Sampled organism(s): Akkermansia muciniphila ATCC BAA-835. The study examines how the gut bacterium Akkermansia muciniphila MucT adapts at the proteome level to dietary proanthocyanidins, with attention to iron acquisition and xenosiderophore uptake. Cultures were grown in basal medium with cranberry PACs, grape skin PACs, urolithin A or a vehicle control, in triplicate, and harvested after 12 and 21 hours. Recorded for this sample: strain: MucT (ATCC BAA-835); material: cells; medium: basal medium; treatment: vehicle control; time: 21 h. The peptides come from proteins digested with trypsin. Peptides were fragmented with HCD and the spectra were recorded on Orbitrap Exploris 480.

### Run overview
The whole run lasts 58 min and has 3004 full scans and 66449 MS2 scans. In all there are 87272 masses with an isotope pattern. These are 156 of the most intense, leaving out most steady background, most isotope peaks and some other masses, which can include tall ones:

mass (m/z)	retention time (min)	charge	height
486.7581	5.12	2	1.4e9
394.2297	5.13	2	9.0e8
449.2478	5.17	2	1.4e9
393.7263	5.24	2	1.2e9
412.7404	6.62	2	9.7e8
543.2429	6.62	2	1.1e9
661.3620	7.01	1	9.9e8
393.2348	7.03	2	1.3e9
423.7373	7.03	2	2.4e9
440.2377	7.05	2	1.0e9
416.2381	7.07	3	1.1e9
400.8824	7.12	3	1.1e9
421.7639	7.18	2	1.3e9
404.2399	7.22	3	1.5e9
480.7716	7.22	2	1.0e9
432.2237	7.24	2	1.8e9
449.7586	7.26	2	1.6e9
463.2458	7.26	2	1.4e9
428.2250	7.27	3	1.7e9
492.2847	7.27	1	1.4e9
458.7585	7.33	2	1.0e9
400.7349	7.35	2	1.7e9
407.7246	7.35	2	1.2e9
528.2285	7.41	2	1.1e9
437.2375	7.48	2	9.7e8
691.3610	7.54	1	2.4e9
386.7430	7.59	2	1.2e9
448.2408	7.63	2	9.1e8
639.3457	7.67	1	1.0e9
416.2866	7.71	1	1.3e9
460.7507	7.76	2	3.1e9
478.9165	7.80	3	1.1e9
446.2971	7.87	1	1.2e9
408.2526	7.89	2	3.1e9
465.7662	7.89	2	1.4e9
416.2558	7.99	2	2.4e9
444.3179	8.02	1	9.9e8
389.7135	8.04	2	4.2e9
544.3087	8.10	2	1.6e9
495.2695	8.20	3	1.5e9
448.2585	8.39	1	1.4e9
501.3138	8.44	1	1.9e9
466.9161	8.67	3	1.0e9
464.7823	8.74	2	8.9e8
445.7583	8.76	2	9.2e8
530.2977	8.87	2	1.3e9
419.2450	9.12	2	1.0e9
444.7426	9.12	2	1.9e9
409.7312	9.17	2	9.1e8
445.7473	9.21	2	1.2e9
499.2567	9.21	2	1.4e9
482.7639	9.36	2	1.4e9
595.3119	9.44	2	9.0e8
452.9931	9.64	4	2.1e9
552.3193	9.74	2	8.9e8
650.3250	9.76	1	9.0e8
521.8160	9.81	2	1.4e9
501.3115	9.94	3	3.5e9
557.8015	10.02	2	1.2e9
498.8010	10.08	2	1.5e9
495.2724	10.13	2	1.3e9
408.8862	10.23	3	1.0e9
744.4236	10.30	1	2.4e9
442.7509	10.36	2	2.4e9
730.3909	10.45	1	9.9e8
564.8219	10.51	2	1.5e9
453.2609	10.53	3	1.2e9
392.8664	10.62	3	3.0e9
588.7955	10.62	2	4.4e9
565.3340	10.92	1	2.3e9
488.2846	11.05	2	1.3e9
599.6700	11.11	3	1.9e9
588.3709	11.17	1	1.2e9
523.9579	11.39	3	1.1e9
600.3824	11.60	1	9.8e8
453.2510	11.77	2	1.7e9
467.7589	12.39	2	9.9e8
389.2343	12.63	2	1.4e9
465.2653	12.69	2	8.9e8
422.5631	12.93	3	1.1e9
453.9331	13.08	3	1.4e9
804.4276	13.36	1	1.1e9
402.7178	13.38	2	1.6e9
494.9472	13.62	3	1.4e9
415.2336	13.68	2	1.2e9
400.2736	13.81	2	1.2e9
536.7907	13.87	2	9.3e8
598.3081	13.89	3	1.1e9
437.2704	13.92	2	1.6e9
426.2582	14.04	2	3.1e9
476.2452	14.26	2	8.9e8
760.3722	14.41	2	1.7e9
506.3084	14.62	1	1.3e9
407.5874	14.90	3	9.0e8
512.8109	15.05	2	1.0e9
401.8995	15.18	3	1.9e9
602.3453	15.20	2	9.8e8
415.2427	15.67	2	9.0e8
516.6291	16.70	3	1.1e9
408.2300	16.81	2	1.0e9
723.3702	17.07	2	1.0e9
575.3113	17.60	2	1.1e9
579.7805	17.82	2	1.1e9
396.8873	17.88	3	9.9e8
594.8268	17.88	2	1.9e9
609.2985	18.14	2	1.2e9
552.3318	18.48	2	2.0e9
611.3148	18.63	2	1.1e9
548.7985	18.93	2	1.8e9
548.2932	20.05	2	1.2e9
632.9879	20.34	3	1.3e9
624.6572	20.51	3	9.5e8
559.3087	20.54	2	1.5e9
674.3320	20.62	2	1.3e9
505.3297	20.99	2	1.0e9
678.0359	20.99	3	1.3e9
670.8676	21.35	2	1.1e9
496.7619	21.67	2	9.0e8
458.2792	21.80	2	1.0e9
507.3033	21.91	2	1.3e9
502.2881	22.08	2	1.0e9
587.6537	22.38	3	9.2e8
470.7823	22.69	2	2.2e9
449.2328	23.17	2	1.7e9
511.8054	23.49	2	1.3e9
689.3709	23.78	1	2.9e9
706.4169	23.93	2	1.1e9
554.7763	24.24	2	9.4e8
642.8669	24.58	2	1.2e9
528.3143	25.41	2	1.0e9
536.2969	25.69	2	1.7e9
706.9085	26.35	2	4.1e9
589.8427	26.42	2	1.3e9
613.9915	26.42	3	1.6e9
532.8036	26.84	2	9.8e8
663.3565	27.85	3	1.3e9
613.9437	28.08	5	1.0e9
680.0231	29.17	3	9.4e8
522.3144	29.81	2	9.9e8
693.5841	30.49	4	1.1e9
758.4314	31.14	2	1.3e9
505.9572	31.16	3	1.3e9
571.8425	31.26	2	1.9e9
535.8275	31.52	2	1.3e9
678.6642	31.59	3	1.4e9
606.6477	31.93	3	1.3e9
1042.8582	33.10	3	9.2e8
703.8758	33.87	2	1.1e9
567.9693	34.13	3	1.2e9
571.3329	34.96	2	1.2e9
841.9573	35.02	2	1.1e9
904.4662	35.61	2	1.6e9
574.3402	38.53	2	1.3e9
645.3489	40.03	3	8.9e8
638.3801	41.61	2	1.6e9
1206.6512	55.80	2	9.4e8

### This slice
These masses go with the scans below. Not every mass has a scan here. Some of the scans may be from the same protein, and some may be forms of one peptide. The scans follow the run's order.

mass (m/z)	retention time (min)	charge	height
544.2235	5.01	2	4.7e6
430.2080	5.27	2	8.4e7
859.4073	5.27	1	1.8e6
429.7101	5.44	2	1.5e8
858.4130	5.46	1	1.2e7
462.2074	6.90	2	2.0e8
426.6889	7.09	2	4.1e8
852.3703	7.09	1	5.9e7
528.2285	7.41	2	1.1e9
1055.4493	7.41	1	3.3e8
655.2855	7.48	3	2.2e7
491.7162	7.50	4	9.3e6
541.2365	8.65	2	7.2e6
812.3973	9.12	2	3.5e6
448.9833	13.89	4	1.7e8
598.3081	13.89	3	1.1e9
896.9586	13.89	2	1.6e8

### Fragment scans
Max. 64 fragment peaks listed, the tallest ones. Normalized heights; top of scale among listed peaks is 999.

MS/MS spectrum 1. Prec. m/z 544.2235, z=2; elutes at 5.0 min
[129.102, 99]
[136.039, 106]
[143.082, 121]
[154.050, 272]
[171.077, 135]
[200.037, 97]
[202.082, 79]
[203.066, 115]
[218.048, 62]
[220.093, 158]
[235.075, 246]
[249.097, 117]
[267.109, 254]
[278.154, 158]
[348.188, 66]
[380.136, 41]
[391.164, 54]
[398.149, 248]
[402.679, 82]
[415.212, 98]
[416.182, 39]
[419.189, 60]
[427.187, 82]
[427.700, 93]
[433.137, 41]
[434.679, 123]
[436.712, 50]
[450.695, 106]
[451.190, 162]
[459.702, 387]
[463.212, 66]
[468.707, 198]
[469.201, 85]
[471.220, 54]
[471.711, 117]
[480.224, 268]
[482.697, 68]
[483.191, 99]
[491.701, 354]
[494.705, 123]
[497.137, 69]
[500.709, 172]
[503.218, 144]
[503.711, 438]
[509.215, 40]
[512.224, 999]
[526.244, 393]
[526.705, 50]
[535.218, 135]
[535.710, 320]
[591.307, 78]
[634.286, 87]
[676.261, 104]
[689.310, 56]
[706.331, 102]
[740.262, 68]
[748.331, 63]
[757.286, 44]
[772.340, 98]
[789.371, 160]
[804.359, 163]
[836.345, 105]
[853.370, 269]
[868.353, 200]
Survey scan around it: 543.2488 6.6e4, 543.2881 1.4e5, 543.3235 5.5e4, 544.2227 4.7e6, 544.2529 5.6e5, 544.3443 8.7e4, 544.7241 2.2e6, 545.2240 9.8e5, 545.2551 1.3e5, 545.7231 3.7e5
Top candidate: SM[Oxidation]M[Oxidation]DKDKNS
Estimated confidence: almost certain
From: Uncharacterized protein (Amuc_0883, B2UQI1)
What each peak is: b2-CH4SO at 171.077, y2-H2O at 202.082, y2-NH3 at 203.066, y2 at 220.093, b2 at 235.075, y3 at 348.188, internal M[Oxidation]DK at 391.164, y7++ at 427.187, b4-CH4SO at 433.137, b7++ at 434.679, y4 at 463.212, y8-CH4SO++ at 468.707, b8-H2O++ at 482.697, b8-NH3++ at 483.191, b8++ at 491.701, b4 at 497.137, y8++ at 500.709, parent-CH4SO++ at 512.224, parent-H2O++ at 535.218, parent-NH3++ at 535.710, y5 at 591.307, b6-CH4SO at 676.261, y6-NH3 at 689.310, y6 at 706.331, b6 at 740.262, y7-CH4SO at 789.371, b7-CH4SO at 804.359, y7-NH3 at 836.345, y7 at 853.370, b7 at 868.353

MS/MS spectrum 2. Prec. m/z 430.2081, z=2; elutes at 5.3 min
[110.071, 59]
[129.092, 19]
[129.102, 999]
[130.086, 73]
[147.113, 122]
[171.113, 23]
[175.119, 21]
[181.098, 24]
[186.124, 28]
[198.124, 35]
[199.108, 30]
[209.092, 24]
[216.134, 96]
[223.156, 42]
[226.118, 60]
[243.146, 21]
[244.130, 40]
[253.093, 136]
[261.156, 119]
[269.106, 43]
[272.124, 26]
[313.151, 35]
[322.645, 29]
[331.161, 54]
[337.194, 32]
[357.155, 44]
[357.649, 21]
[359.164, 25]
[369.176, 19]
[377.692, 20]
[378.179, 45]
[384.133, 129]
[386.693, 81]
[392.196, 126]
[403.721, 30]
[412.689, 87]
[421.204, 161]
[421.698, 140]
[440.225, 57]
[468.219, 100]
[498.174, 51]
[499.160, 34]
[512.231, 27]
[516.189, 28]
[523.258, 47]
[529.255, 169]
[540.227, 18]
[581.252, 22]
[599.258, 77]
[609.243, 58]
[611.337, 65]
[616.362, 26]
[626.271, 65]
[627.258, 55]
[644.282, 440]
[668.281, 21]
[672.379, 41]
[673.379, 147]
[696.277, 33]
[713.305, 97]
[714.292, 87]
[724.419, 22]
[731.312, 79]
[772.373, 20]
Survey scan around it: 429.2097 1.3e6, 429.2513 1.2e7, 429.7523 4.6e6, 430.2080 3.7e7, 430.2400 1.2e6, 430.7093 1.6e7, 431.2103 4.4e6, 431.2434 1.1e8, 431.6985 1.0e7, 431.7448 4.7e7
Top candidate: SKDHMNK
Estimated confidence: almost certain
From: Uncharacterized protein (Amuc_0883, B2UQI1)
What each peak is: immonium H at 110.071, y1-H2O at 129.102, y1-NH3 at 130.086, y1 at 147.113, b2-H2O at 198.124, b2-NH3 at 199.108, b2 at 216.134, y2-H2O at 243.146, y2-NH3 at 244.130, internal DH at 253.093, y2 at 261.156, internal HM at 269.106, b3-H2O at 313.151, y5++ at 322.645, b3 at 331.161, b6++ at 357.155, y6-NH3++ at 378.179, internal DHM at 384.133, y6++ at 386.693, y3 at 392.196, parent-H2O++ at 421.204, parent-NH3++ at 421.698, a4 at 440.225, b4 at 468.219, internal DHMN at 498.174, y4-NH3 at 512.231, y4 at 529.255, b5-H2O at 581.252, b5 at 599.258, y5-H2O at 626.271, y5-NH3 at 627.258, y5 at 644.282, b6-NH3 at 696.277, b6 at 713.305, y6 at 772.373

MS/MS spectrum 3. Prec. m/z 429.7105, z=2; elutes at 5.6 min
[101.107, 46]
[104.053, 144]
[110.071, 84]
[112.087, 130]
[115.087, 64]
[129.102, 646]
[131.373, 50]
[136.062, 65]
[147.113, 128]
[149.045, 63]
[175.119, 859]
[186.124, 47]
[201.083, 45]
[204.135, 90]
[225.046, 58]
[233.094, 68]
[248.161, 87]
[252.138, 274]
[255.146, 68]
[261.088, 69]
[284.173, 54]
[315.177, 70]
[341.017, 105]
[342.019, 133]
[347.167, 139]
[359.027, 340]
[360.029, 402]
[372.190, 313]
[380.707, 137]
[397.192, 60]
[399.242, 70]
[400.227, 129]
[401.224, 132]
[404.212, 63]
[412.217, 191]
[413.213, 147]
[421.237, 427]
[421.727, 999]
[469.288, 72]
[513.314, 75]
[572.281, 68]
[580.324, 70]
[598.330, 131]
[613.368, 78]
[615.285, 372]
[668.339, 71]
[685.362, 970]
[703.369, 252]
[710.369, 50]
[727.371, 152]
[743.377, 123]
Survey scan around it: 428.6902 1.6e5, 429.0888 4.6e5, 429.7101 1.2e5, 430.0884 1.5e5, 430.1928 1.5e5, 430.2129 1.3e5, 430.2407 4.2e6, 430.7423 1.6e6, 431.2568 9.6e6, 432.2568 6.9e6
Top candidate: MEEGKHK
Estimated confidence: highly likely
From: Uncharacterized protein (Amuc_0883, B2UQI1)
What each peak is: immonium K at 101.107, immonium M at 104.053, immonium H at 110.071, y1-H2O at 129.102, y1 at 147.113, a2 at 233.094, b2 at 261.088, y2 at 284.173, y4 at 469.288, y5-H2O at 580.324, y5 at 598.330, y6 at 727.371

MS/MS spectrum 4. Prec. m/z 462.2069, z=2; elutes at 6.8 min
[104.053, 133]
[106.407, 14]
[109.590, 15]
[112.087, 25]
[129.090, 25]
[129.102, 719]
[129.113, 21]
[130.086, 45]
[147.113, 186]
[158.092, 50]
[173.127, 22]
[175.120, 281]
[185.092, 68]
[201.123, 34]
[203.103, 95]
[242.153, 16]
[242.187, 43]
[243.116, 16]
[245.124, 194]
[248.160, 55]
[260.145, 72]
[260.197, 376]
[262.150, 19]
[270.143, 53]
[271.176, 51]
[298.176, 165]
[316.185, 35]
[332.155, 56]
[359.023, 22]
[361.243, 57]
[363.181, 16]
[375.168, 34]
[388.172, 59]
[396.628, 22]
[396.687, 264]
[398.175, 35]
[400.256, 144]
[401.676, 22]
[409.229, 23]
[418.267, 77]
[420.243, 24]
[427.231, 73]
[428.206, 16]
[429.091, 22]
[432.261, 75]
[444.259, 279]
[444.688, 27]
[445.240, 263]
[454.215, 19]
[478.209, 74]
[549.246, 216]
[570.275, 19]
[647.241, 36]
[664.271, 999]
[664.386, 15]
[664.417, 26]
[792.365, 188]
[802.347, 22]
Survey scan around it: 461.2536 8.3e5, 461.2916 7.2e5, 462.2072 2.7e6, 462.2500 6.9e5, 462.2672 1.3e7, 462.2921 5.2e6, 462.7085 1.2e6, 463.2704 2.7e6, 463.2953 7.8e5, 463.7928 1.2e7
Top candidate: MKDAC[Propionamide]ER
Estimated confidence: more likely than not
From: Uncharacterized protein (Amuc_0883, B2UQI1), if the peptide is right
What each peak is: immonium M at 104.053, immonium R-NH3 at 112.087, immonium R at 129.113, y1-NH3 at 158.092, y1 at 175.120, b2-NH3 at 243.116, b2 at 260.145, b3 at 375.168, y6-NH3++ at 388.172, y6++ at 396.687, y3 at 478.209, y4 at 549.246, y5-NH3 at 647.241, y5 at 664.271, y6 at 792.365

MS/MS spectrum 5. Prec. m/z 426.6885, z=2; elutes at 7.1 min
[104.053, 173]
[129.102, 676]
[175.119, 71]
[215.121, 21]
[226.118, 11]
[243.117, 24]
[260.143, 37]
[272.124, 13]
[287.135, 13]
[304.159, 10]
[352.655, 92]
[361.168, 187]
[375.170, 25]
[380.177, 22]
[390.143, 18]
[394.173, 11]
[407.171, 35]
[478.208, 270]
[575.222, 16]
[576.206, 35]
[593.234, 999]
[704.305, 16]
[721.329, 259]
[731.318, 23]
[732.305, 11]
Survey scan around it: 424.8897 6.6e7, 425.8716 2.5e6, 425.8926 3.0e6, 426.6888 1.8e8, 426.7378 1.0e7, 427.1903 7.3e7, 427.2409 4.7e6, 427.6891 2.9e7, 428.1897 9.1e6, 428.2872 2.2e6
Top candidate: MKDACER
Estimated confidence: almost certain
From: Uncharacterized protein (Amuc_0883, B2UQI1)
What each peak is: immonium M at 104.053, y1 at 175.119, b2-NH3 at 243.117, b2 at 260.143, y2-NH3 at 287.135, y2 at 304.159, y6-NH3++ at 352.655, y6++ at 361.168, b3 at 375.170, y3-NH3 at 390.143, y3 at 407.171, y4 at 478.208, y5-H2O at 575.222, y5-NH3 at 576.206, y5 at 593.234, y6-NH3 at 704.305, y6 at 721.329

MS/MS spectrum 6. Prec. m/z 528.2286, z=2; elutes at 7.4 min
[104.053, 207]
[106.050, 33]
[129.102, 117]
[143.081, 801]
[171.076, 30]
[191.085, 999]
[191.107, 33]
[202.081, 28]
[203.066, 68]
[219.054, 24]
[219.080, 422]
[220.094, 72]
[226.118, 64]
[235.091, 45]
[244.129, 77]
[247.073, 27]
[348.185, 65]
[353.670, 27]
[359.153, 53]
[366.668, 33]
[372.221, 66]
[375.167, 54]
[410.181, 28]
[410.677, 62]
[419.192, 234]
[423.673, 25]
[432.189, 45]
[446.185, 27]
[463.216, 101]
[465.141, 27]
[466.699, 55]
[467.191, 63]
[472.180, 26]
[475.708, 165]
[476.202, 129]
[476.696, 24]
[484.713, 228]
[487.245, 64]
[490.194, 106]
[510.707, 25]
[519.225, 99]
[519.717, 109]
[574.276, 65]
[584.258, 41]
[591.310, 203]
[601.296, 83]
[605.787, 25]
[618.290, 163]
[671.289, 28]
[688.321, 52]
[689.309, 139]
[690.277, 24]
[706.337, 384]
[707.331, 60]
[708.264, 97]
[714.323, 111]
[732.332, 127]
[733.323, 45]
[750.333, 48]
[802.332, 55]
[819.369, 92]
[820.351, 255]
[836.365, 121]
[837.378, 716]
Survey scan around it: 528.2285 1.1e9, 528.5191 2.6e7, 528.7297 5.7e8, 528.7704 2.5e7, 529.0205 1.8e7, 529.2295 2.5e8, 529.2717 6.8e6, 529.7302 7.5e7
Compared with scan 1, this peptide measures about 31.99 Da lighter. Shared peaks include scan 1's y2, y3, y4, y5 and y6. Shifted by that mass, divided by the ion's charge: scan 1's b4 to 465.141, b6 to 708.264, b7 to 836.365, b8++ to 475.708, y8++ to 484.713.
Top candidate: SMMDKDKNS
Estimated confidence: almost certain
From: Uncharacterized protein (Amuc_0883, B2UQI1)
What each peak is: immonium M at 104.053, y1 at 106.050, a2 at 191.085, y2-H2O at 202.081, y2-NH3 at 203.066, b2 at 219.080, y2 at 220.094, internal DK at 244.129, internal MD at 247.073, y3 at 348.185, y6++ at 353.670, internal DKD at 359.153, internal KDK at 372.221, internal MDK at 375.167, y7-H2O++ at 410.181, y7-NH3++ at 410.677, y7++ at 419.192, y4-NH3 at 446.185, y4 at 463.216, b4 at 465.141, b8-H2O++ at 466.699, b8-NH3++ at 467.191, b8++ at 475.708, y8-NH3++ at 476.202, y8++ at 484.713, internal MDKD at 490.194, parent-H2O++ at 519.225, parent-NH3++ at 519.717, y5-NH3 at 574.276, y5 at 591.310, y6-H2O at 688.321, y6-NH3 at 689.309, y6 at 706.337, b6 at 708.264, y7-H2O at 819.369, y7-NH3 at 820.351, b7 at 836.365, y7 at 837.378

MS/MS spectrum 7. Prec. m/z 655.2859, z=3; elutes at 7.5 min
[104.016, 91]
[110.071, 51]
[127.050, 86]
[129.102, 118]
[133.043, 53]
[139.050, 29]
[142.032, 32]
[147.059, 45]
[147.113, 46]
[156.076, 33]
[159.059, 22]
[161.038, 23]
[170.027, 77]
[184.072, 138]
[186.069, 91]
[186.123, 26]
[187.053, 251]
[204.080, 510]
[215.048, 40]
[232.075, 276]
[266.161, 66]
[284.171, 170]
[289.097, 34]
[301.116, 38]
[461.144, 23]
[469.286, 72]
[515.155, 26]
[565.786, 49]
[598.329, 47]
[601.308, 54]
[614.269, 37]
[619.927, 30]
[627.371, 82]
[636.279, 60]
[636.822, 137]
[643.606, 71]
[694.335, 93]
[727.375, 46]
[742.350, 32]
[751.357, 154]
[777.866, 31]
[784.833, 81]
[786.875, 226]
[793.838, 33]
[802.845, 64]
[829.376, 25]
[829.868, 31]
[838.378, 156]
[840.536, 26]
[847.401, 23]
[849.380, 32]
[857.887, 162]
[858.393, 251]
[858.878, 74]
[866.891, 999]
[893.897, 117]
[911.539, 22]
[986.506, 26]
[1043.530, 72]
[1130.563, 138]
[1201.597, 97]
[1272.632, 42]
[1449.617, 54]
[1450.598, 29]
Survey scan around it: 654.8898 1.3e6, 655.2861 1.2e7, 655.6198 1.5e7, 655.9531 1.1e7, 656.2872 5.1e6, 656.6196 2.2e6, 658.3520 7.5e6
Relative to scan 3, the neutral mass is about 1105.43 Da heavier. Recurring here: that scan's y1, y2, y4, y5 and y6.
Top candidate: GC[Propionamide]GCANDAASGKMEEGKHK
Estimated confidence: more likely than not
From: Uncharacterized protein (Amuc_0883, B2UQI1), if the peptide is right
What each peak is: immonium H at 110.071, y1-H2O at 129.102, internal GC-CO at 133.043, y1 at 147.113, internal GC at 161.038, internal GK at 186.123, a2 at 204.080, b2 at 232.075, y2-H2O at 266.161, y2 at 284.171, b3 at 289.097, internal AND at 301.116, y4 at 469.286, y10++ at 565.786, y5 at 598.329, y11++ at 601.308, y18+++ at 636.279, y12++ at 636.822, y13++ at 694.335, y6 at 727.375, y14-H2O++ at 742.350, y14++ at 751.357, y15-H2O++ at 777.866, y15++ at 786.875, y16-H2O++ at 829.376, y16-NH3++ at 829.868, y16++ at 838.378, y17-H2O++ at 857.887, y17-H2O++ 13C at 858.393, y17++ at 866.891, y8 at 986.506, y9 at 1043.530, y10 at 1130.563, y11 at 1201.597, y12 at 1272.632

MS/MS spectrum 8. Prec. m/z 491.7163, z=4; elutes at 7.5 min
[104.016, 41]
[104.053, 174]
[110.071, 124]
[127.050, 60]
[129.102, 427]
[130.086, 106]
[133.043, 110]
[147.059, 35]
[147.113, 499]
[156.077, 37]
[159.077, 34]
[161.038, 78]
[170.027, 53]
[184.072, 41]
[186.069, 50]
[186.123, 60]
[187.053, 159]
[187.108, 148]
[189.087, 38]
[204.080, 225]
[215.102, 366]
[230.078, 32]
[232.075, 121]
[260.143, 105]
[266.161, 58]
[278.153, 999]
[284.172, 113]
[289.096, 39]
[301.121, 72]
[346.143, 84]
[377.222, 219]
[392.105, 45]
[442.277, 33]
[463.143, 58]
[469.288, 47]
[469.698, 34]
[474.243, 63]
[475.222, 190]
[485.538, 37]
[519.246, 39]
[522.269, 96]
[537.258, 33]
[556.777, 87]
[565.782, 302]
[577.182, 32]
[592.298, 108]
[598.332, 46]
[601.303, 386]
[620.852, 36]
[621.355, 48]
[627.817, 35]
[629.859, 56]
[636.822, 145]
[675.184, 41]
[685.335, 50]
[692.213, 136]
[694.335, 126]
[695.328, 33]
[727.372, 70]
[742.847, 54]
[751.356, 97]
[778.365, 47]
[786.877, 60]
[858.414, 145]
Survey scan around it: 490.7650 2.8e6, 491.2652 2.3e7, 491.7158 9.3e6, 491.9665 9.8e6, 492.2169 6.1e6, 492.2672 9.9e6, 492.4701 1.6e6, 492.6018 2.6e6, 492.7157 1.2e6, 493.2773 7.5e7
Compared with scan 3, this peptide measures about 1105.43 Da heavier. Recurring here: that scan's y1, y2, y4, y5 and y6.
Top candidate: GC[Propionamide]GCANDAASGKMEEGKHK
Estimated confidence: more likely than not
From: Uncharacterized protein (Amuc_0883, B2UQI1), if the peptide is right
What each peak is: immonium M at 104.053, immonium H at 110.071, y1-H2O at 129.102, y1-NH3 at 130.086, internal GC-CO at 133.043, y1 at 147.113, internal AS at 159.077, internal GC at 161.038, internal GK at 186.123, a2 at 204.080, internal ND at 230.078, b2 at 232.075, internal KM at 260.143, y2-H2O at 266.161, y2 at 284.172, b3 at 289.096, b4 at 392.105, b5 at 463.143, y4 at 469.288, y9++ at 522.269, y10-H2O++ at 556.777, y10++ at 565.782, b6 at 577.182, y11-H2O++ at 592.298, y5 at 598.332, y11++ at 601.303, y12-H2O++ at 627.817, y12++ at 636.822, b7-NH3 at 675.184, y13-H2O++ at 685.335, b7 at 692.213, y13++ at 694.335, y6 at 727.372, y14-NH3++ at 742.847, y14++ at 751.356, y15-NH3++ at 778.365, y15++ at 786.877, y7 at 858.414

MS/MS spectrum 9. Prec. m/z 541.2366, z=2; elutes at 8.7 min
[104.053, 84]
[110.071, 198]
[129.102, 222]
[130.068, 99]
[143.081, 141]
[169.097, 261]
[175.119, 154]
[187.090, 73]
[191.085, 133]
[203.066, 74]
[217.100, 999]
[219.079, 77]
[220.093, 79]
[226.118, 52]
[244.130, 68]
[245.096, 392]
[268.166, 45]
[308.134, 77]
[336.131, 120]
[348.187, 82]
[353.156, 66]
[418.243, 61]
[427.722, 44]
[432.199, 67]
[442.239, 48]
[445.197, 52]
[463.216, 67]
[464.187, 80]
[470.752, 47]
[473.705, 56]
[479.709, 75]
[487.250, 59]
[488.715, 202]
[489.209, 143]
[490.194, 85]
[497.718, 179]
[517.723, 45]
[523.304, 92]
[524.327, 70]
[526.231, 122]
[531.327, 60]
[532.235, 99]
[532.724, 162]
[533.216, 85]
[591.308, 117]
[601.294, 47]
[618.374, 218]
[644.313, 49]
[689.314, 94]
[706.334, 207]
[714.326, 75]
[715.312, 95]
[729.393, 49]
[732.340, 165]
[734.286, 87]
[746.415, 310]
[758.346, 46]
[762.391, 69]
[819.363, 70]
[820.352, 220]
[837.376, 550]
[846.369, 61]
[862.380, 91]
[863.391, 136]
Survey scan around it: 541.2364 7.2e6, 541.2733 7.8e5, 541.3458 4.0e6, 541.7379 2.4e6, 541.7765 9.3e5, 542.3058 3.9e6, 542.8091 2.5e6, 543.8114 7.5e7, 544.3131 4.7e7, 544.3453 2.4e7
Top candidate: none found

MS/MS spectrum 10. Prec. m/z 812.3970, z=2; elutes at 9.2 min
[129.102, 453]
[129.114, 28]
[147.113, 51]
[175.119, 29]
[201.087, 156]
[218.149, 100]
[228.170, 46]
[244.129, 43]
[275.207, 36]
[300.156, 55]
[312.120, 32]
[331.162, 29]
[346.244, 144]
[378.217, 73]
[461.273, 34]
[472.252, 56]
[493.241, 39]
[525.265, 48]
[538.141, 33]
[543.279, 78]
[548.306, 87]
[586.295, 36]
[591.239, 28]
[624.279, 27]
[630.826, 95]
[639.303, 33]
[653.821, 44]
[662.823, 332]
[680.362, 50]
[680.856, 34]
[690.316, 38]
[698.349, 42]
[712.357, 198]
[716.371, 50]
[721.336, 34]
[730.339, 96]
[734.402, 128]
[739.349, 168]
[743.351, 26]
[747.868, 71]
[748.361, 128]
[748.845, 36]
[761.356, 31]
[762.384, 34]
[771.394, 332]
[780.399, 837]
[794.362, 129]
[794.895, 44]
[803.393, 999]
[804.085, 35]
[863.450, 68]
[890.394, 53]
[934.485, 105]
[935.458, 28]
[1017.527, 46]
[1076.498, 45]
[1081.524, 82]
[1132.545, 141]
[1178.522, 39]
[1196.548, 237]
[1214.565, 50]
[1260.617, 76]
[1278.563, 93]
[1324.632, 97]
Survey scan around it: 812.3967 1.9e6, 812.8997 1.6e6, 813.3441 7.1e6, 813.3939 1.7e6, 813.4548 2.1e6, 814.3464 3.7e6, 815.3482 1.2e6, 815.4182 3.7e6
Top candidate: EAVKDM[Oxidation]AESVSDKAK
Estimated confidence: almost certain
From: Uncharacterized protein (Amuc_0883, B2UQI1)
What each peak is: y1-H2O at 129.102, y1 at 147.113, b2 at 201.087, y2 at 218.149, internal VK at 228.170, internal KD at 244.129, b3 at 300.156, internal SDK at 331.162, y3 at 346.244, y4 at 461.273, b5-H2O at 525.265, b5 at 543.279, y5 at 548.306, y12-CH4SO++ at 630.826, y12-H2O++ at 653.821, y12++ at 662.823, y13-CH4SO++ at 680.362, b6 at 690.316, y13++ at 712.357, b14-H2O++ at 730.339, y7 at 734.402, b14++ at 739.349, b7-H2O at 743.351, y14++ at 747.868, b7 at 761.356, parent-CH4SO++ at 780.399, parent-H2O++ at 803.393, y8 at 863.450, b8 at 890.394, y9 at 934.485, y10-CH4SO at 1017.527, b10 at 1076.498, y10 at 1081.524, y11-CH4SO at 1132.545, y11-H2O at 1178.522, y11 at 1196.548, b12 at 1278.563, y12 at 1324.632

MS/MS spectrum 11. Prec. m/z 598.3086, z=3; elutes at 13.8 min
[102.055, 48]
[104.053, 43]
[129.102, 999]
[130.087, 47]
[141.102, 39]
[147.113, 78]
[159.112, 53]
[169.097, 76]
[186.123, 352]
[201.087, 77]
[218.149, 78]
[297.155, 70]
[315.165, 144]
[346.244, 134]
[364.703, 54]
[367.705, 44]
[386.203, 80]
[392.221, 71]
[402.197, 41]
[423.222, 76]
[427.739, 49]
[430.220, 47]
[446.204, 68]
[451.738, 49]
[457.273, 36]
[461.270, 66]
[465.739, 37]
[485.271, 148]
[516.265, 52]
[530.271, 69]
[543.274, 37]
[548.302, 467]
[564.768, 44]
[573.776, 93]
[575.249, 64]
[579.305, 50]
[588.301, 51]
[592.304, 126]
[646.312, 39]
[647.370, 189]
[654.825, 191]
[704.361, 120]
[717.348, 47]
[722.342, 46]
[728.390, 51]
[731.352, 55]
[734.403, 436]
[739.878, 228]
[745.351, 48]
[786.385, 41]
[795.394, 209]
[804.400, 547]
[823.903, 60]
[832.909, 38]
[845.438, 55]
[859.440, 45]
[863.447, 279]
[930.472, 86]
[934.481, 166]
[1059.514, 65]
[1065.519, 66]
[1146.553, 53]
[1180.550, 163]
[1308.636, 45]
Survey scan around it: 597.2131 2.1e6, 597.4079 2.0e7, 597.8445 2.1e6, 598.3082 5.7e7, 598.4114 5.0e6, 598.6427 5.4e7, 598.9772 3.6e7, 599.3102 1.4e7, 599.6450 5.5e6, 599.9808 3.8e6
Against scan 10, this peptide measures about 169.12 Da heavier. Shared peaks include scan 10's y1, y2, y3, y4, y5, y7, y8 and y9. Moved by the same mass, divided by the ion's charge: that scan's b6 to 859.440 (b8 here), b7 to 930.472 (b9 here), b8 to 1059.514 (b10 here), b14++ to 823.903 (b16++ here).
Top candidate: GKEAVKDMAESVSDKAK
Estimated confidence: almost certain
From: Uncharacterized protein (Amuc_0883, B2UQI1)
What each peak is: immonium E at 102.055, immonium M at 104.053, y1-H2O at 129.102, y1-NH3 at 130.087, y1 at 147.113, b2-NH3 at 169.097, b2 at 186.123, internal EA at 201.087, y2 at 218.149, b3-H2O at 297.155, b3 at 315.165, y3 at 346.244, b7++ at 364.703, y7++ at 367.705, b4 at 386.203, internal SDKA at 402.197, y8-H2O++ at 423.222, b8++ at 430.220, internal KDMA at 446.204, a5 at 457.273, y4 at 461.270, b9++ at 465.739, b5 at 485.271, y5 at 548.302, b11-H2O++ at 564.768, b11++ at 573.776, parent-H2O+++ at 592.304, y12-NH3++ at 646.312, y6 at 647.370, y12++ at 654.825, y13++ at 704.361, b7 at 728.390, y7 at 734.403, y14++ at 739.878, y15-H2O++ at 795.394, y15++ at 804.400, b16++ at 823.903, y8-H2O at 845.438, b8 at 859.440, y8 at 863.447, b9 at 930.472, y9 at 934.481, b10 at 1059.514, y10 at 1065.519, b11 at 1146.553, y11 at 1180.550, y12 at 1308.636

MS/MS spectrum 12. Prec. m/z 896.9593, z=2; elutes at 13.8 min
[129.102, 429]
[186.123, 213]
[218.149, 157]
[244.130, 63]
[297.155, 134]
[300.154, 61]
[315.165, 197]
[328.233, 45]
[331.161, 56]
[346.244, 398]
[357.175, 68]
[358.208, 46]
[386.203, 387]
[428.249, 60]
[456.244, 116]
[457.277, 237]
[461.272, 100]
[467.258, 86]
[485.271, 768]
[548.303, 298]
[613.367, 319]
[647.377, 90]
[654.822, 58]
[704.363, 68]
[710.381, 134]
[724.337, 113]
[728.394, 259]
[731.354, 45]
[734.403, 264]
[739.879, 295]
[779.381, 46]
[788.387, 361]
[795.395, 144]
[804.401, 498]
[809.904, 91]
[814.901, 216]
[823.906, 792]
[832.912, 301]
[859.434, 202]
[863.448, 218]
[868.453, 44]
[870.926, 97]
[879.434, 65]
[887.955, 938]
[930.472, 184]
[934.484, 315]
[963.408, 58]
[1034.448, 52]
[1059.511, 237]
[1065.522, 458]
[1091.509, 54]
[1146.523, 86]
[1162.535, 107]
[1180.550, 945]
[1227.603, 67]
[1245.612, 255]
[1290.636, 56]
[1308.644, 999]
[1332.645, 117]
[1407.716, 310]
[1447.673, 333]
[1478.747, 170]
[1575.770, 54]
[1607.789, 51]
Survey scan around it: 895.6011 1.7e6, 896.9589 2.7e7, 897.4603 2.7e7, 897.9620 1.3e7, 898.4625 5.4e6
The same neutral mass as scan 11, in a different charge state and at about the same time. The peaks in common include scan 11's y9, y10, y11, y12, y12++, y13++, y14++ and y15++.
Top candidate: GKEAVKDMAESVSDKAK
Estimated confidence: almost certain
From: Uncharacterized protein (Amuc_0883, B2UQI1)
What each peak is: y1-H2O at 129.102, b2 at 186.123, y2 at 218.149, internal KD at 244.130, b3-H2O at 297.155, internal EAV at 300.154, b3 at 315.165, y3-H2O at 328.233, internal SDK at 331.161, y3 at 346.244, a4 at 358.208, b4 at 386.203, internal KEAV at 428.249, a5 at 457.277, y4 at 461.272, b5-H2O at 467.258, b5 at 485.271, y5 at 548.303, b6 at 613.367, y6 at 647.377, y12++ at 654.822, y13++ at 704.363, b7-H2O at 710.381, b14++ at 724.337, b7 at 728.394, y7 at 734.403, y14++ at 739.879, b15-H2O++ at 779.381, b15++ at 788.387, y15-H2O++ at 795.395, y15++ at 804.401, b16-H2O++ at 814.901, b16++ at 823.906, b8 at 859.434, y8 at 863.448, y16++ at 868.453, parent-H2O++ at 887.955, b9 at 930.472, y9 at 934.484, b10 at 1059.511, y10 at 1065.522, y11-H2O at 1162.535, y11 at 1180.550, b12-H2O at 1227.603, b12 at 1245.612, y12-H2O at 1290.636, y12 at 1308.644, b13 at 1332.645, y13 at 1407.716, b14 at 1447.673, y14 at 1478.747, b15 at 1575.770, y15 at 1607.789

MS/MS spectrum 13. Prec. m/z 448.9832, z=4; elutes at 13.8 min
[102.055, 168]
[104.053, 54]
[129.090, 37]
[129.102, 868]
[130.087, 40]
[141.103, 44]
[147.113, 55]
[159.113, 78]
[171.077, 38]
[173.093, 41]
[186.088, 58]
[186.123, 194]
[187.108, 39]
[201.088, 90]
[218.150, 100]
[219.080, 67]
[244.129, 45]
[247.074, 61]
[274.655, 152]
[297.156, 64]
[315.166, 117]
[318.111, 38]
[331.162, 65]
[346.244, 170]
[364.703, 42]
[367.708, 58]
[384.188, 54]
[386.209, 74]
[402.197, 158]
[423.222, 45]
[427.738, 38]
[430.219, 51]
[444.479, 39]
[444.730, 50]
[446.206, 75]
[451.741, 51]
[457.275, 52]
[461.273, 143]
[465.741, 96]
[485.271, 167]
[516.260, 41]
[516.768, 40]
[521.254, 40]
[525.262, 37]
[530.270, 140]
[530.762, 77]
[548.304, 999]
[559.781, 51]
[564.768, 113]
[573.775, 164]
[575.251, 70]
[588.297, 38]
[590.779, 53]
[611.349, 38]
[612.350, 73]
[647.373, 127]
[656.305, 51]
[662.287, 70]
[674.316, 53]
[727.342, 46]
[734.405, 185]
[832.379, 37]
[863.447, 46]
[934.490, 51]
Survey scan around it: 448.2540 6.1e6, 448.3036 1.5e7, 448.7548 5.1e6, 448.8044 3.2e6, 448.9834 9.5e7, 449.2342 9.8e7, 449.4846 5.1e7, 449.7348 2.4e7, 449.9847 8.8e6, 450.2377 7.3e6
Same neutral mass as scan 11, at another charge and at about the same time. Shared peaks include scan 11's y3, y4, y5, y6, y7, y7++, y8 and y9.
Top candidate: GKEAVKDMAESVSDKAK
Estimated confidence: almost certain
From: Uncharacterized protein (Amuc_0883, B2UQI1)
What each peak is: immonium E at 102.055, immonium M at 104.053, y1-H2O at 129.102, y1-NH3 at 130.087, y1 at 147.113, internal SV-CO at 159.113, internal EA-CO at 173.093, b2 at 186.123, internal SV at 187.108, internal EA at 201.088, y2 at 218.150, internal DM-CO at 219.080, internal KD at 244.129, internal DM at 247.074, y5++ at 274.655, b3-H2O at 297.156, b3 at 315.166, internal DMA at 318.111, internal SDK at 331.162, y3 at 346.244, b7++ at 364.703, y7++ at 367.708, b4 at 386.209, internal SDKA at 402.197, y8-H2O++ at 423.222, b8++ at 430.219, parent-H2O++++ at 444.479, parent-NH3++++ at 444.730, internal KDMA at 446.206, a5 at 457.275, y4 at 461.273, b9++ at 465.741, b5 at 485.271, b10-H2O++ at 521.254, b10++ at 530.270, y5 at 548.304, b11-H2O++ at 564.768, b11++ at 573.775, y11++ at 590.779, y6 at 647.373, y7 at 734.405, y8 at 863.447, y9 at 934.490

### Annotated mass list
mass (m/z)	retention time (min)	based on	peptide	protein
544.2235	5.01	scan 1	SM[Oxidation]M[Oxidation]DKDKNS	Uncharacterized protein (B2UQI1)
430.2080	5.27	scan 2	SKDHMNK	Uncharacterized protein (B2UQI1)
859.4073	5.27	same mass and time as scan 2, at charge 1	SKDHMNK	Uncharacterized protein (B2UQI1)
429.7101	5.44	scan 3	MEEGKHK	Uncharacterized protein (B2UQI1)
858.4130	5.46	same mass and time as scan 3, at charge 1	MEEGKHK	Uncharacterized protein (B2UQI1)
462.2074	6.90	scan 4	MKDAC[Propionamide]ER (uncertain)	Uncharacterized protein (B2UQI1), if the peptide is right
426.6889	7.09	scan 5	MKDACER	Uncharacterized protein (B2UQI1)
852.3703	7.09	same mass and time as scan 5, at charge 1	MKDACER	Uncharacterized protein (B2UQI1)
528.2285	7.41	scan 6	SMMDKDKNS	Uncharacterized protein (B2UQI1)
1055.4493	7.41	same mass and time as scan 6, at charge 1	SMMDKDKNS	Uncharacterized protein (B2UQI1)
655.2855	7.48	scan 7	GC[Propionamide]GCANDAASGKMEEGKHK (uncertain)	Uncharacterized protein (B2UQI1), if the peptide is right
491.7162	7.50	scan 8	GC[Propionamide]GCANDAASGKMEEGKHK (uncertain)	Uncharacterized protein (B2UQI1), if the peptide is right
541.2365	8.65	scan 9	no label	-
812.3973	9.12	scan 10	EAVKDM[Oxidation]AESVSDKAK	Uncharacterized protein (B2UQI1)
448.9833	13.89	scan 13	GKEAVKDMAESVSDKAK	Uncharacterized protein (B2UQI1)
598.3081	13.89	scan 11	GKEAVKDMAESVSDKAK	Uncharacterized protein (B2UQI1)
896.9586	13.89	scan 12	GKEAVKDMAESVSDKAK	Uncharacterized protein (B2UQI1)

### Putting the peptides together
- Scans 1, 2, 3, 5, 6, 10, 11, 12 and 13: 6 peptides of Uncharacterized protein (Amuc_0883, B2UQI1). These scans cover residues 4-10 and 23-62 of its 62 residues. Scans 4, 7 and 8 may belong here too.